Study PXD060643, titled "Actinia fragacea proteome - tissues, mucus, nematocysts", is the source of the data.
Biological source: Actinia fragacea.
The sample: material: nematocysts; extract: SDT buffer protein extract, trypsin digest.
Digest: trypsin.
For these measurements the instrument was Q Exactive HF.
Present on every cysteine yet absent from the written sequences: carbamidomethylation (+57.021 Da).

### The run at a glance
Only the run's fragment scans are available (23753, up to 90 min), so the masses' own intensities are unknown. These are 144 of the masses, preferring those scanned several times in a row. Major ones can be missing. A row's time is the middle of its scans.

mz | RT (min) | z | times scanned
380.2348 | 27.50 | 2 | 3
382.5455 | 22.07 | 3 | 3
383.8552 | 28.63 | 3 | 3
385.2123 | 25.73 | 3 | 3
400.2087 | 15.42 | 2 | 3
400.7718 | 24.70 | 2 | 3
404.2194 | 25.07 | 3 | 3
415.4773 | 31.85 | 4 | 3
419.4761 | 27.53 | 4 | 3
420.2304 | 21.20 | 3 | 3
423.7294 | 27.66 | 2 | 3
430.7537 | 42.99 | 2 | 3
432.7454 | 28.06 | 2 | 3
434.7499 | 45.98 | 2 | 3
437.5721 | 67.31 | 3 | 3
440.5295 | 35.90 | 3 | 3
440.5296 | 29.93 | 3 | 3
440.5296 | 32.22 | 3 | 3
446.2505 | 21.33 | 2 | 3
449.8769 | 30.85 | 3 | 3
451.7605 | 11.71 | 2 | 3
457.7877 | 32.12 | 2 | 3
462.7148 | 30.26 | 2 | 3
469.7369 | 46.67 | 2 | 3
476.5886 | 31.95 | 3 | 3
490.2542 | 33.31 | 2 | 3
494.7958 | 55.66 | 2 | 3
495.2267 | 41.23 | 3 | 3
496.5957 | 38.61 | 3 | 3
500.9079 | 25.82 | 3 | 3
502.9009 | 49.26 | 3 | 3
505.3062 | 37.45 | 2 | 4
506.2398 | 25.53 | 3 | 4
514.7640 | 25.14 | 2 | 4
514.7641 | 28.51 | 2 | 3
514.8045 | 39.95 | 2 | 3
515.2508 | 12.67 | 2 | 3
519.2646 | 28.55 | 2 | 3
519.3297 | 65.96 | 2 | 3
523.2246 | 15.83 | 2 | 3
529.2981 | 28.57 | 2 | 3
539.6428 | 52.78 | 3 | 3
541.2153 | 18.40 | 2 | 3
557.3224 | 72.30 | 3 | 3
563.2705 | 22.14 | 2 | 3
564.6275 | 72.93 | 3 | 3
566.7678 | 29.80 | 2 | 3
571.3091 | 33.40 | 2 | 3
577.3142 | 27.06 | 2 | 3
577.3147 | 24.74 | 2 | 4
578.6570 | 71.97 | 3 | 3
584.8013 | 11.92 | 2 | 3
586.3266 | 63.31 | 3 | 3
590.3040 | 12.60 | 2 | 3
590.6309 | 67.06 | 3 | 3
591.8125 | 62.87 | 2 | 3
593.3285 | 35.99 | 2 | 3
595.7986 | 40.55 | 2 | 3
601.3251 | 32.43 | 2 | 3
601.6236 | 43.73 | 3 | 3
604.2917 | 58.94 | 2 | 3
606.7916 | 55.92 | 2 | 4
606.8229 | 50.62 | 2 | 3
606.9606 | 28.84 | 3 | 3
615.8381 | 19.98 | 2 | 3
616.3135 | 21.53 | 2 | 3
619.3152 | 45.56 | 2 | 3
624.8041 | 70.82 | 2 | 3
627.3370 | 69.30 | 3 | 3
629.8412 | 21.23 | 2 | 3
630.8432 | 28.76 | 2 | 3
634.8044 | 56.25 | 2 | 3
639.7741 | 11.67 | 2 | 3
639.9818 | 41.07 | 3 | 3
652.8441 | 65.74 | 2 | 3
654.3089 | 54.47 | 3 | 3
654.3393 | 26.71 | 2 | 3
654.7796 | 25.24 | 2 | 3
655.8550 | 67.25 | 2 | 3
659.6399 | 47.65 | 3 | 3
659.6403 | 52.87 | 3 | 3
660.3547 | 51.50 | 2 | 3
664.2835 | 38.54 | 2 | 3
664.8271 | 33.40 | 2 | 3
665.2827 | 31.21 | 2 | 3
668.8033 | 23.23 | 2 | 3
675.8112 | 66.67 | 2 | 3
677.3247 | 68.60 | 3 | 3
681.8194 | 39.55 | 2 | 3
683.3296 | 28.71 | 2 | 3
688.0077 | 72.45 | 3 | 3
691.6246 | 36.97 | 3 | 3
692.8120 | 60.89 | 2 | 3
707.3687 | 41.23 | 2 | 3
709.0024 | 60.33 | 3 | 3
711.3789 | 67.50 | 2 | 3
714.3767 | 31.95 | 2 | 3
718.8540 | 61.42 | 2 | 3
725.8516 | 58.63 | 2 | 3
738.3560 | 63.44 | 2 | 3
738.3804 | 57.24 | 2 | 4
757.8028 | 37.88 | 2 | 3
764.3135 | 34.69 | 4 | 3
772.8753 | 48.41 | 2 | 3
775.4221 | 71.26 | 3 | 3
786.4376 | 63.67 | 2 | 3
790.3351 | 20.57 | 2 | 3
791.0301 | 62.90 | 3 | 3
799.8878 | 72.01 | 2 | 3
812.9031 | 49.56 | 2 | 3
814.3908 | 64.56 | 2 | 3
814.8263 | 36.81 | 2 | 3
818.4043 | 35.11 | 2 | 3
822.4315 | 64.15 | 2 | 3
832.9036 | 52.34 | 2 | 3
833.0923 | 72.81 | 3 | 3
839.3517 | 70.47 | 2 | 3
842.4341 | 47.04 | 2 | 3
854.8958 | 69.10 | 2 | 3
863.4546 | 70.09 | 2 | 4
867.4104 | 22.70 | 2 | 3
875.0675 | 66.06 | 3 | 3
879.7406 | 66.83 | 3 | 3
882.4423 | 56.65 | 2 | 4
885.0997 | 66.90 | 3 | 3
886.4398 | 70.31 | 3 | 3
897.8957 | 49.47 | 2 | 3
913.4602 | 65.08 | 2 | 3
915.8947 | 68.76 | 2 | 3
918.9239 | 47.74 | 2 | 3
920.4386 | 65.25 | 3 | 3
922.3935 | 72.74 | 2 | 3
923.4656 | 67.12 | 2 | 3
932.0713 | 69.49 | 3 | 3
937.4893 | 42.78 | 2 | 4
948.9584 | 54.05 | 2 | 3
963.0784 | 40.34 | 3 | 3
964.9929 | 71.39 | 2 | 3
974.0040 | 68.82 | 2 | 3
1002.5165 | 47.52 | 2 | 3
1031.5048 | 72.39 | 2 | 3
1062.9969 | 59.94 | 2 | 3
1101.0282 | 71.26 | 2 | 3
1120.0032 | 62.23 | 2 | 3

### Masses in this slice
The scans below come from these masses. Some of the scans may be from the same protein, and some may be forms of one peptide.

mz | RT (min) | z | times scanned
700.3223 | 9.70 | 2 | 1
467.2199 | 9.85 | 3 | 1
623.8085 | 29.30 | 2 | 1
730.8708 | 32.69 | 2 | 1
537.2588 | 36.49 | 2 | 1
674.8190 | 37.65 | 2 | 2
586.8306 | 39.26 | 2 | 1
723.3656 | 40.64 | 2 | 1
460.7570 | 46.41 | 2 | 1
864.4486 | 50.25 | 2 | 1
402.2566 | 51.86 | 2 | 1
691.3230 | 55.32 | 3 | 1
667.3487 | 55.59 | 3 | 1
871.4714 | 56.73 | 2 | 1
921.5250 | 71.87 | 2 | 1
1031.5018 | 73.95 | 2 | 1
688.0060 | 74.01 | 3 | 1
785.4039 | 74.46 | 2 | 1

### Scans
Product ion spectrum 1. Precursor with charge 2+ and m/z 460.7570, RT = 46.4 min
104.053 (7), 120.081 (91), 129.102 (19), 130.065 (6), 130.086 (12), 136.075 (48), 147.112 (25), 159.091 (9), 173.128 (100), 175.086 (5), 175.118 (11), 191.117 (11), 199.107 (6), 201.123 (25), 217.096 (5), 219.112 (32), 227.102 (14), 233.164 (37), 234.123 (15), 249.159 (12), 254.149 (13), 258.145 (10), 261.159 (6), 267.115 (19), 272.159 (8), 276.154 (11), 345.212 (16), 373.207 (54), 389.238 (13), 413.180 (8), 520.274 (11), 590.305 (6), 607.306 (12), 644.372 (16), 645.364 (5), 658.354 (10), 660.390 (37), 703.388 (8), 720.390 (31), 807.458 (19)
Proposed peptide: SILSFPEK, almost certain, 99%
Peak assignments: a2 at 173.128, imm(F) at 120.081, y3 at 373.207, y6 at 720.390, b2 at 201.123, y1 at 147.112, y1-H2O at 129.102, int(PE) at 227.102, y1-NH3 at 130.086, y5 at 607.306, y4 at 520.274, y2 at 276.154, y2-H2O at 258.145, int(PE-CO) at 199.107, b6 at 645.364

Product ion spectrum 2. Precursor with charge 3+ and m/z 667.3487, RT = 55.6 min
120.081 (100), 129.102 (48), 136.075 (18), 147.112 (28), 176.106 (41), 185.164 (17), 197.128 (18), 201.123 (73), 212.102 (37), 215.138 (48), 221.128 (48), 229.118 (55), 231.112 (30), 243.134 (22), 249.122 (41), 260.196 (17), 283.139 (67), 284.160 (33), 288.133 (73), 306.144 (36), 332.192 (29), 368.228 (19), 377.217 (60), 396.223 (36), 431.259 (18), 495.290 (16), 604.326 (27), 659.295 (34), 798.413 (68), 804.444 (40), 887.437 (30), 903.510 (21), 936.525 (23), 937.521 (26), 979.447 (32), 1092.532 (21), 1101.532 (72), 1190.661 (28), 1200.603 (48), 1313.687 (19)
Proposed peptide: FTGVPNALVSSEHMVVGQK, almost certain, 99%
Peak assignments: imm(F) at 120.081, b3-H2O at 288.133, y10 at 1101.532, y15++ at 798.413, int(PNA) at 283.139, y1-H2O at 129.102, y11 at 1200.603, a2 at 221.128, b2 at 249.122, int(PN) at 212.102, int(PNAL) at 396.223, b3 at 306.144, b2-H2O at 231.112, y3 at 332.192, y1 at 147.112, y12 at 1313.687, y4 at 431.259, int(VP) at 197.128, int(PNALV) at 495.290
Probable second peptide in the scan: VEMEDAHSSIVSLSEQLK, charge 3, m/z 668.00; its peaks: b2 at 229.118, y2 at 260.196, y5 at 604.326, y7 at 804.444, y8 at 903.510, y11 at 1190.661

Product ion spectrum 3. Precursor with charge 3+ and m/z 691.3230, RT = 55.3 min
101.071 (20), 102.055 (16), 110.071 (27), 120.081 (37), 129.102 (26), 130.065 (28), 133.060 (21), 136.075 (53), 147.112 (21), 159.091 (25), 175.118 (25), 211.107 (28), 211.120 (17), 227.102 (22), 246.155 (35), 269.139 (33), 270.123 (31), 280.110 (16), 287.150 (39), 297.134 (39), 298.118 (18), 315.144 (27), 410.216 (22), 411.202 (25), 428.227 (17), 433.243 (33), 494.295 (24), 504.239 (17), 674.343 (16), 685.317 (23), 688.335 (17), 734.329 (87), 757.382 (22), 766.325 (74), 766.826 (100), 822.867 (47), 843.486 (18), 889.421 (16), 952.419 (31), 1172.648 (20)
Proposed peptide: QWILPETDHMM(ox)AVEEAR, more likely than not, 65% / QWILPETDHM(ox)MAVEEAR, less likely, 30%
Peak assignments (best match): y13++ M+1 at 766.826, y13-CH4SO++ at 734.329, y13++ at 766.325, y14++ at 822.867, a2 at 287.150, b2-H2O at 297.134, y2 at 246.155, y8 at 952.419, imm(H) at 110.071, b2 at 315.144, y1 at 175.118, imm(W) at 159.091, precursor-H2O+++ at 685.317, b3-H2O at 410.216, int(PE) at 227.102, y7-CH4SO at 757.382, a1 at 101.071, b2-NH3 at 298.118, b3 at 428.227, y4 at 504.239, y6 at 674.343, imm(E) at 102.055

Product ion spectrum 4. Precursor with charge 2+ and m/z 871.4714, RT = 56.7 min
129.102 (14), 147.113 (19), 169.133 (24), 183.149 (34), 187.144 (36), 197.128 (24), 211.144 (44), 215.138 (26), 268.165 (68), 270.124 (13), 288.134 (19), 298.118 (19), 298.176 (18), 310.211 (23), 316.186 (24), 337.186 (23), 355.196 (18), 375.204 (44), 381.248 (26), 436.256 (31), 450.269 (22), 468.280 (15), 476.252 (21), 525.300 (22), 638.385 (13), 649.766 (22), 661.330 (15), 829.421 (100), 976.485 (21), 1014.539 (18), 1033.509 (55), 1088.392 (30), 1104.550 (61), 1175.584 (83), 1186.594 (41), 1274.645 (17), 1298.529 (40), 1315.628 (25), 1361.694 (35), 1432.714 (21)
Proposed peptide: IPVASVAAGFPAGQTPMK, almost certain, 99%
Peak assignments: y8 at 829.421, y12 at 1175.584, int(PVA) at 268.165, y11 at 1104.550, y10 at 1033.509, y3 at 375.204, b2 at 211.144, y14 at 1361.694, a2 at 183.149, b4 at 381.248, int(PV) at 197.128, int(PV-CO) at 169.133, b3 at 310.211, int(PVASVA) at 525.300, b5-H2O at 450.269, y4 at 476.252, y15 at 1432.714, y9 at 976.485, y1 at 147.113, int(PVAS) at 355.196, y13 at 1274.645, b5 at 468.280, y6 at 661.330, y1-H2O at 129.102, b7 at 638.385
Probable second peptide in the scan: TITIEGDGGPLTAEELK, charge 2, m/z 872.45; its peaks: b2 at 215.138, b3 at 316.186, y10 at 1014.539, y12 at 1186.594, y13 at 1315.628

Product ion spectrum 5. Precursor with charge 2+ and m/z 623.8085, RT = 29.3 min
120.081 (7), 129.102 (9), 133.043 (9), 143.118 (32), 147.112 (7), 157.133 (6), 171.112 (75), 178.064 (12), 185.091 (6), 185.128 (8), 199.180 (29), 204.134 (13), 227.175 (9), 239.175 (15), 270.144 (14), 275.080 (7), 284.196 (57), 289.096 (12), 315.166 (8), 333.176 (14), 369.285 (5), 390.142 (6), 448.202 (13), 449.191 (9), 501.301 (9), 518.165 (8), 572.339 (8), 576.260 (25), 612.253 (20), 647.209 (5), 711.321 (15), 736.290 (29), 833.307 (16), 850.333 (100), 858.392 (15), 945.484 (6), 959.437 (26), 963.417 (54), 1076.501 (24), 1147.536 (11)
Proposed peptide: VALINCGADEGK, almost certain, 99%
Peak assignments: y8 at 850.333, b2 at 171.112, b3 at 284.196, y9 at 963.417, a2 at 143.118, y7 at 736.290, int(LI-CO) at 199.180, y6 at 576.260, y10 at 1076.501, y8-NH3 at 833.307, y3 at 333.176, y4 at 448.202, y2 at 204.134, int(CGA) at 289.096, y11 at 1147.536, int(LI) at 227.175, y1-H2O at 129.102, imm(C(cam)) at 133.043, y3-H2O at 315.166, int(AL) at 185.128, int(NC) at 275.080, y1 at 147.112, int(AL-CO) at 157.133

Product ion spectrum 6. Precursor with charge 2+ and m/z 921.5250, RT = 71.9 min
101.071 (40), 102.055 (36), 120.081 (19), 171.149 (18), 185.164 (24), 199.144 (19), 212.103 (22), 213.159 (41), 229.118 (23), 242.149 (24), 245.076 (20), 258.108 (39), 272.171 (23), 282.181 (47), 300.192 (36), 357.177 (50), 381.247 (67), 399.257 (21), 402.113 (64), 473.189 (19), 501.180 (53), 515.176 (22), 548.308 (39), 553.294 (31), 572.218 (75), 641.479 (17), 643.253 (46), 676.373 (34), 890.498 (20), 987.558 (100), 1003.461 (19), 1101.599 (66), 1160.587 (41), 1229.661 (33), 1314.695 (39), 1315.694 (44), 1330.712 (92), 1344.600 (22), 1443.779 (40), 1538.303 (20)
Proposed peptide: VISVITQNPTLFSGPLR, almost certain, 98%
Peak assignments: y9 at 987.558, y12 at 1330.712, b4-H2O at 381.247, y10 at 1101.599, b3-H2O at 282.181, b2 at 213.159, y13 at 1443.779, imm(Q) at 101.071, b3 at 300.192, y6 at 676.373, y11 at 1229.661, a2 at 185.164, int(NP) at 212.103, b4 at 399.257, y8 at 890.498, imm(F) at 120.081

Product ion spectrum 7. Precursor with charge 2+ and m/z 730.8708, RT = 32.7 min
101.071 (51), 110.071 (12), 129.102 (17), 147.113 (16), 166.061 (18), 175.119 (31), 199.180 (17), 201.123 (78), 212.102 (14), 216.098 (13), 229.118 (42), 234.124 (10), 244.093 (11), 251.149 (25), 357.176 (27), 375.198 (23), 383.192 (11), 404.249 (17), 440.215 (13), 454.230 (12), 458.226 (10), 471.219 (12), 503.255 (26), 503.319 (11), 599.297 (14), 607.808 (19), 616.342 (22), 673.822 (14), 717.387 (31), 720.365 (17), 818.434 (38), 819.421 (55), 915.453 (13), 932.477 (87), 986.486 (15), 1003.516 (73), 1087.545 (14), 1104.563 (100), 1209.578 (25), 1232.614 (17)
Proposed peptide: DLQTANTTLQAER, almost certain, 99%
Peak assignments: y10 at 1104.563, y8 at 932.477, a2 at 201.123, y9 at 1003.516, imm(Q) at 101.071, b2 at 229.118, y7 at 818.434, y6 at 717.387, y1 at 175.119, b3 at 357.176, y4 at 503.255, y3 at 375.198, y5 at 616.342, y11-H2O++ at 607.808, y11 at 1232.614, y9-NH3 at 986.486, y10-NH3 at 1087.545, b4-H2O at 440.215, int(NT) at 216.098, y8-NH3 at 915.453, b4 at 458.226

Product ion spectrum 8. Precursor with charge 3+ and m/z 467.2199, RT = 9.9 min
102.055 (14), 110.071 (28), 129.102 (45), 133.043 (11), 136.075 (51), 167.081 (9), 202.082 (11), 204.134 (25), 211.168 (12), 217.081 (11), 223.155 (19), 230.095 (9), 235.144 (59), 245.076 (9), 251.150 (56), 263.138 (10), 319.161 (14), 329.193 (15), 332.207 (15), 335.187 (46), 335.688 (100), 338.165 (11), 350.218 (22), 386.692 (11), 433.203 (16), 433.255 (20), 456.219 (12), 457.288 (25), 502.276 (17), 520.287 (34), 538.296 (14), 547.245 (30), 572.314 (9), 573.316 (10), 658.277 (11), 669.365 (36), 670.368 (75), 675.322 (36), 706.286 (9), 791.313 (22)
Proposed peptide: HLVTSADENNDGK, almost certain, 99%
Peak assignments: b2 at 251.150, y1-H2O at 129.102, b5-H2O at 520.287, y5 at 547.245, imm(H) at 110.071, y2 at 204.134, y7 at 791.313, b3 at 350.218, b4-H2O at 433.255, a2 at 223.155, y4 at 433.203, b3-H2O at 332.207, y3 at 319.161, b5 at 538.296, imm(E) at 102.055, y6-H2O at 658.277

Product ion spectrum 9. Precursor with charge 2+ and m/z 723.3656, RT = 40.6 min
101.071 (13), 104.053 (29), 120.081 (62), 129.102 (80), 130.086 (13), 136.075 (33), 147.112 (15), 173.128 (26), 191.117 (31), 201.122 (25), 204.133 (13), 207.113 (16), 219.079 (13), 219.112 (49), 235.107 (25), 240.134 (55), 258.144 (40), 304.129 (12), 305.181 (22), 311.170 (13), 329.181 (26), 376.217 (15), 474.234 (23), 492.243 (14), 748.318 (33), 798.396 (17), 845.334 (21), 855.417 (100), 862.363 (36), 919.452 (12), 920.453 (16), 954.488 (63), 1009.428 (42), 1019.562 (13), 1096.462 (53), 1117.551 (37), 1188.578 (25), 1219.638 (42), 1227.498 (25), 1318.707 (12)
Proposed peptide: GTVAYVGSTSFATGK, almost certain, 99%
Peak assignments: y9 at 855.417, y1-H2O at 129.102, y10 at 954.488, imm(F) at 120.081, b3-H2O at 240.134, int(FA) at 219.112, b3 at 258.144, y11 at 1117.551, imm(Y) at 136.075, int(FA-CO) at 191.117, b4 at 329.181, int(TV-CO) at 173.128, int(AY) at 235.107, int(TV) at 201.122, y12 at 1188.578, b5-H2O at 474.234, y3 at 305.181, y8 at 798.396, int(AY-CO) at 207.113, y1 at 147.112, y4 at 376.217, b5 at 492.243, b4-H2O at 311.170, y2 at 204.133, y1-NH3 at 130.086

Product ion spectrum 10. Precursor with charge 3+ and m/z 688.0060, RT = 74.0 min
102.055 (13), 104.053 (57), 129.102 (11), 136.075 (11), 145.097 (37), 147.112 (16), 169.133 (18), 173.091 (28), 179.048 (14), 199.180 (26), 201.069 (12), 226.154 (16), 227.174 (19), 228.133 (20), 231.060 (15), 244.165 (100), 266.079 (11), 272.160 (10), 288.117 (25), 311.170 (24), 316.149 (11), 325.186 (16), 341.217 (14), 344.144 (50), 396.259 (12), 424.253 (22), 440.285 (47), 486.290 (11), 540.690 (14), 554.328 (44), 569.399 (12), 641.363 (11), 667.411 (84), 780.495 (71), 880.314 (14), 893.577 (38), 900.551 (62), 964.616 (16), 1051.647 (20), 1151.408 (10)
Proposed peptide: TADMNSMEMSALIINPVPK, almost certain, 99%
Peak assignments: y2 at 244.165, y6 at 667.411, y7 at 780.495, imm(M) at 104.053, y4 at 440.285, y5 at 554.328, y8 at 893.577, a2 at 145.097, b2 at 173.091, int(LI-CO) at 199.180, b3 at 288.117, int(NPV) at 311.170, int(INPV) at 424.253, y10 at 1051.647, int(IN) at 228.133, int(LI) at 227.174, y2-H2O at 226.154, int(INP) at 325.186, y1 at 147.112, y9 at 964.616, b8 at 880.314, int(IIN) at 341.217, imm(E) at 102.055, y1-H2O at 129.102, b11-H2O at 1151.408, int(SAL) at 272.160

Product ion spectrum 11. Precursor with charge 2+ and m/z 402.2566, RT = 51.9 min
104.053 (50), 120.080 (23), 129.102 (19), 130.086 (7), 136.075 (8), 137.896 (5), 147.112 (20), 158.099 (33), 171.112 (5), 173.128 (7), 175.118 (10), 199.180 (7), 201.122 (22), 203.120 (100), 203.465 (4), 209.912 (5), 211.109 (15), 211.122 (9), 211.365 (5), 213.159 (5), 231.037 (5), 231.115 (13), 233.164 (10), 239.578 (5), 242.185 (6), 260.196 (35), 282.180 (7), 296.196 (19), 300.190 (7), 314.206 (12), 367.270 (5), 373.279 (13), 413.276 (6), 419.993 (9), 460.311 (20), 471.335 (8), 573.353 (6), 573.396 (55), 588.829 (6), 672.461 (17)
Proposed peptide: MVLSILK, highly likely, 90% / MVISLLK, less likely, 10%
Peak assignments (best match): a2 at 203.120, y5 at 573.396, imm(M) at 104.053, y2 at 260.196, int(LS) at 201.122, y1 at 147.112, y4 at 460.311, int(LSI-H2O) at 296.196, y1-H2O at 129.102, y6 at 672.461, b2 at 231.115, y3 at 373.279, int(LSI) at 314.206, int(LS-CO) at 173.128, int(VLS) at 300.190, int(VLS-H2O) at 282.180, y1-NH3 at 130.086, int(VLSI) at 413.276, y2-H2O at 242.185, int(VL) at 213.159

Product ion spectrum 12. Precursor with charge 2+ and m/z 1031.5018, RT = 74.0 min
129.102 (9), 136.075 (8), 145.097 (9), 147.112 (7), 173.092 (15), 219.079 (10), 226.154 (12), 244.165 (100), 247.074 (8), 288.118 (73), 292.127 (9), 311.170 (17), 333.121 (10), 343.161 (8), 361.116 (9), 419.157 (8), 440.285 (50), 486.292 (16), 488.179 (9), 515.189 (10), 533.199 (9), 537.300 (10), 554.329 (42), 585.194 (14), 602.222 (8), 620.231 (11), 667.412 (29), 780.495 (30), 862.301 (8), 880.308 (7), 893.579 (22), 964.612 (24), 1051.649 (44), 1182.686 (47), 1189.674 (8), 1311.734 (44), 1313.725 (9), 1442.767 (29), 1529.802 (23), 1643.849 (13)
The same neutral mass as scan 10, at another charge and at about the same time. Shared peaks include that scan's y2, y4, y5, y6, y7, y8, y9 and y10.
Proposed peptide: TADMNSMEMSALIINPVPK, almost certain, 99%
Peak assignments: y2 at 244.165, b3 at 288.118, y4 at 440.285, y11 at 1182.686, y12 at 1311.734, y10 at 1051.649, y5 at 554.329, y7 at 780.495, y6 at 667.412, y13 at 1442.767, y9 at 964.612, y14 at 1529.802, y8 at 893.579, int(NPV) at 311.170, b2 at 173.092, y15 at 1643.849, y2-H2O at 226.154, b6 at 620.231, y5-NH3 at 537.300, int(SM) at 219.079, int(MNS) at 333.121, b5-H2O at 515.189, a2 at 145.097, int(DMN) at 361.116, y1-H2O at 129.102, b5 at 533.199, int(DM) at 247.074, b8-H2O at 862.301, b4 at 419.157, b6-H2O at 602.222, y1 at 147.112, b8 at 880.308

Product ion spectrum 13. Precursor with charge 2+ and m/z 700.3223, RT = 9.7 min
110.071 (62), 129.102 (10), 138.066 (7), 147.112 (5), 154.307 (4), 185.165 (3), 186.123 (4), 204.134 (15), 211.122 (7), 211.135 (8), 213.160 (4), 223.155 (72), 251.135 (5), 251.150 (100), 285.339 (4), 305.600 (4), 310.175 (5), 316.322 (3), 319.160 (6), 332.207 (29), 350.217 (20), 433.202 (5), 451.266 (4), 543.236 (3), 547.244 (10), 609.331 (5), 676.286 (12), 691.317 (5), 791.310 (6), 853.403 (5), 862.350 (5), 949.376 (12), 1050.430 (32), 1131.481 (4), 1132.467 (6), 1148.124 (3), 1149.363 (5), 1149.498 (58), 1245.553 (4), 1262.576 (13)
The same neutral mass as scan 8, at another charge and at about the same time. The peaks in common include scan 8's b2, b3, y2, y3, y4, y5 and y7.
Proposed peptide: HLVTSADENNDGK, highly likely, 90%
Peak assignments: b2 at 251.150, a2 at 223.155, imm(H) at 110.071, y11 at 1149.498, y10 at 1050.430, b3-H2O at 332.207, b3 at 350.217, y2 at 204.134, y12 at 1262.576, y9 at 949.376, y6 at 676.286, y1-H2O at 129.102, y5 at 547.244, y11-NH3 at 1132.467, y7 at 791.310, y3 at 319.160, precursor-H2O++ at 691.317, y8 at 862.350, y4 at 433.202, b6 at 609.331, b8 at 853.403, y1 at 147.112, b4 at 451.266, y11-H2O at 1131.481, int(LV) at 213.160, y12-NH3 at 1245.553, y2-H2O at 186.123, int(LV-CO) at 185.165

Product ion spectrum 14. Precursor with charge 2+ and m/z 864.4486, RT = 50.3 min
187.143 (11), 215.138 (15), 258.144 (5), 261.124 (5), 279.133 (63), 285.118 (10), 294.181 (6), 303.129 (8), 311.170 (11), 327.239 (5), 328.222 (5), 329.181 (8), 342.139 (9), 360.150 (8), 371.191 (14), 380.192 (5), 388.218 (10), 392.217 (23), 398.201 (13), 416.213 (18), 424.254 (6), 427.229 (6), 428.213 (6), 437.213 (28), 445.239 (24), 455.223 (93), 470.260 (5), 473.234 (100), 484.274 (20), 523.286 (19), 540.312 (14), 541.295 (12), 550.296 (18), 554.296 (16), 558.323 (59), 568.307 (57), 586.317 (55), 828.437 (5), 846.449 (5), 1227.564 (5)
Proposed peptide: TILATGECGSLTNVYK via the M+1 peak, about even, 50%
Peak assignments: y3-NH3 at 392.217, y4 at 523.286, b2 at 215.138, a2 at 187.143, b3 at 328.222, y11 at 1227.564

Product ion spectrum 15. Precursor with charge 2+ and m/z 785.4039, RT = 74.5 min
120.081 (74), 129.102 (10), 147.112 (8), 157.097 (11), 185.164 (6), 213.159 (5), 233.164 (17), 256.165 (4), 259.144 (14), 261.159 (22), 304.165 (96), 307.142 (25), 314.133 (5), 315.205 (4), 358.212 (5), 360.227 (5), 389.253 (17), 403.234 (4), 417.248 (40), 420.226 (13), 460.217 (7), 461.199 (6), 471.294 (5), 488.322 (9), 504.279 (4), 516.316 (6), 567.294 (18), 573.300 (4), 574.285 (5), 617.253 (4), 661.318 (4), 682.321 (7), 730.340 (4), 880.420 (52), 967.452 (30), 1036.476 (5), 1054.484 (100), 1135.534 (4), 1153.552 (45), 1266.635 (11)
Proposed peptide: GVFLVSSPTDFLCK, almost certain, 99%
Peak assignments: y9 at 1054.484, b3 at 304.165, imm(F) at 120.081, y7 at 880.420, y10 at 1153.552, b4 at 417.248, y8 at 967.452, y2 at 307.142, int(FL) at 261.159, y4 at 567.294, int(FL-CO) at 233.164, a4 at 389.253, y3 at 420.226, b2 at 157.097, y11 at 1266.635, a2 at 129.102, a5 at 488.322, y1 at 147.112, y5 at 682.321, int(LV-CO) at 185.164, b5 at 516.316, int(PTDF) at 461.199, y9-H2O at 1036.476, int(PTDFL) at 574.285, int(PTD) at 314.133, int(VFL) at 360.227, int(LV) at 213.159, y10-H2O at 1135.534

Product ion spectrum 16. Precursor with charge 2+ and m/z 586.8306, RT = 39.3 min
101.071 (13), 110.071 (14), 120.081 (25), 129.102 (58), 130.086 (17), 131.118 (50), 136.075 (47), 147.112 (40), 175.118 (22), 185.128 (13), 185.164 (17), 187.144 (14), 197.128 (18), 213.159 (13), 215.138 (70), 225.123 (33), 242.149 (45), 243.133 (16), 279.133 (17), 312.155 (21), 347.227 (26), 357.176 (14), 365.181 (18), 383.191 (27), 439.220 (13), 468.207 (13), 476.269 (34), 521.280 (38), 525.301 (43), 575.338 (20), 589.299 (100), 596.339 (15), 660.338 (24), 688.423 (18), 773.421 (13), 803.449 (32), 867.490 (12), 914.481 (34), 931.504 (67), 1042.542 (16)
Proposed peptide: IQQDLVESIK, almost certain, 99%
Peak assignments: y8 at 931.504, y1-H2O at 129.102, b2 at 242.149, y1 at 147.112, y9-H2O++ at 521.280, y8-NH3 at 914.481, y4 at 476.269, b2-NH3 at 225.123, y7 at 803.449, y3 at 347.227, y5 at 575.338, y6 at 688.423, y1-NH3 at 130.086, y9-NH3 at 1042.542, int(QDL) at 357.176, imm(Q) at 101.071, b4-NH3 at 468.207

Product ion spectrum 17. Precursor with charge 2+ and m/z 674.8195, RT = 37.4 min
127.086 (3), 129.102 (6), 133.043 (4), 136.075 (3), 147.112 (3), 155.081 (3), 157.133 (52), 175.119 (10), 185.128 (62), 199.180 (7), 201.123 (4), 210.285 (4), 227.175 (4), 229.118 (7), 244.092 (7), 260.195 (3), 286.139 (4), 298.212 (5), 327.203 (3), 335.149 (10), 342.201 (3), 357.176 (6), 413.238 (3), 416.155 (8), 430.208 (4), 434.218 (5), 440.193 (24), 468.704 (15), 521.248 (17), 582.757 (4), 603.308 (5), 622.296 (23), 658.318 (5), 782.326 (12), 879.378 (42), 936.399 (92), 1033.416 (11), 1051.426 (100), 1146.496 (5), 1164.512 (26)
Proposed peptide: no peptide assigned

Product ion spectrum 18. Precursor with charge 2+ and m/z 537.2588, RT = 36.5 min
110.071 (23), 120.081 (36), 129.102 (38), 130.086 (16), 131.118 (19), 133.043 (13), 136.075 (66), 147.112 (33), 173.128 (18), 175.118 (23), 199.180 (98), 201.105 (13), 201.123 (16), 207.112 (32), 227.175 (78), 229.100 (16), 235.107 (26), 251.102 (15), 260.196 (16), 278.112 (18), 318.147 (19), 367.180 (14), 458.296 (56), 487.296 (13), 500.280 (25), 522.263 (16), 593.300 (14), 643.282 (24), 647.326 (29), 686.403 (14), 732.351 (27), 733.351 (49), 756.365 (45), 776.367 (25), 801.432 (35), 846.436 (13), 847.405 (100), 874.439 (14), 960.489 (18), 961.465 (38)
Proposed peptide: YAAAHELPMA, about even, 45%
Peak assignments: imm(Y) at 136.075, b7 at 756.365, a2 at 207.112, b2 at 235.107, b6 at 643.282, imm(H) at 110.071, y3 at 318.147

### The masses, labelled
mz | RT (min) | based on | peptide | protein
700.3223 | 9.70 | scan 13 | HLVTSADENNDGK | Reticulocalbin-3 (A0A6P8HQ76)
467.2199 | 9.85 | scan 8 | HLVTSADENNDGK | Reticulocalbin-3 (A0A6P8HQ76)
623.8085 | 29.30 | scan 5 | VALINCGADEGK | Large ribosomal subunit protein eL14 (A0A6P8I8S8)
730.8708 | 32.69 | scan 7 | DLQTANTTLQAER | Dynactin subunit 1 (A0A6P8HNU3)
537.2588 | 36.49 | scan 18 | YAAAHELPMA (only a guess) | Deoxyribose-phosphate aldolase (A0A6P8I4Y6), if the peptide is right
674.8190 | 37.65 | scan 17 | unknown | -
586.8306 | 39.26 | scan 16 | IQQDLVESIK | Dynactin subunit 1 (A0A6P8HNU3)
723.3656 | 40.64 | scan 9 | GTVAYVGSTSFATGK | Dynactin subunit 1 (A0A6P8HNU3)
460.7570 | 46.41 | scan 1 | SILSFPEK | Dynactin subunit 1 (A0A6P8HNU3)
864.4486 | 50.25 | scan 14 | TILATGECGSLTNVYK via the M+1 peak (only a guess) | Deoxyribose-phosphate aldolase (A0A6P8I4Y6), if the peptide is right
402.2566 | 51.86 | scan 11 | MVLSILK | Multidrug resistance-associated protein 4-like (A0A6P8I1G3)
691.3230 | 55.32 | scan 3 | QWILPETDHMM(ox)AVEEAR (site uncertain) | Reticulocalbin-3 (A0A6P8HQ76)
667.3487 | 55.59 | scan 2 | FTGVPNALVSSEHMVVGQK | Uncharacterized protein LOC116295464 (A0A6P8HUT7)
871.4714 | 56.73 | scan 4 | IPVASVAAGFPAGQTPMK | Deoxyribose-phosphate aldolase (A0A6P8I4Y6)
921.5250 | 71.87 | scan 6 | VISVITQNPTLFSGPLR | Multidrug resistance-associated protein 4-like (A0A6P8I1G3)
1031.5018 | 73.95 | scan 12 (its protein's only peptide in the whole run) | TADMNSMEMSALIINPVPK | Uncharacterized protein LOC116295440 (A0A6P8HRU5) (rests on one peptide)
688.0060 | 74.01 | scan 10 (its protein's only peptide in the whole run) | TADMNSMEMSALIINPVPK | Uncharacterized protein LOC116295440 (A0A6P8HRU5) (rests on one peptide)
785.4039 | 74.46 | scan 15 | GVFLVSSPTDFLCK | Uncharacterized protein LOC116295464 (A0A6P8HUT7)

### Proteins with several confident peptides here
- Scans 1, 7, 9 and 16: 4 peptides of Dynactin subunit 1 (LOC116291280, A0A6P8HNU3, Actinia tenebrosa). These scans cover residues 20-34, 380-392 and 795-812 of its 828 residues.
- Scans 2 and 15: 2 peptides of Uncharacterized protein LOC116295464 (LOC116295464, A0A6P8HUT7, Actinia tenebrosa). These scans cover residues 25-38 and 503-521 of its 680 residues.
- Scans 3, 8 and 13: 2 peptides of Reticulocalbin-3 (LOC116294961, A0A6P8HQ76, Actinia tenebrosa). These scans cover residues 251-280 of its 310 residues.
- Scans 6 and 11: 2 peptides of Multidrug resistance-associated protein 4-like (LOC116297521, A0A6P8I1G3, Actinia tenebrosa). These scans cover residues 800-806 and 1113-1129 of its 1278 residues.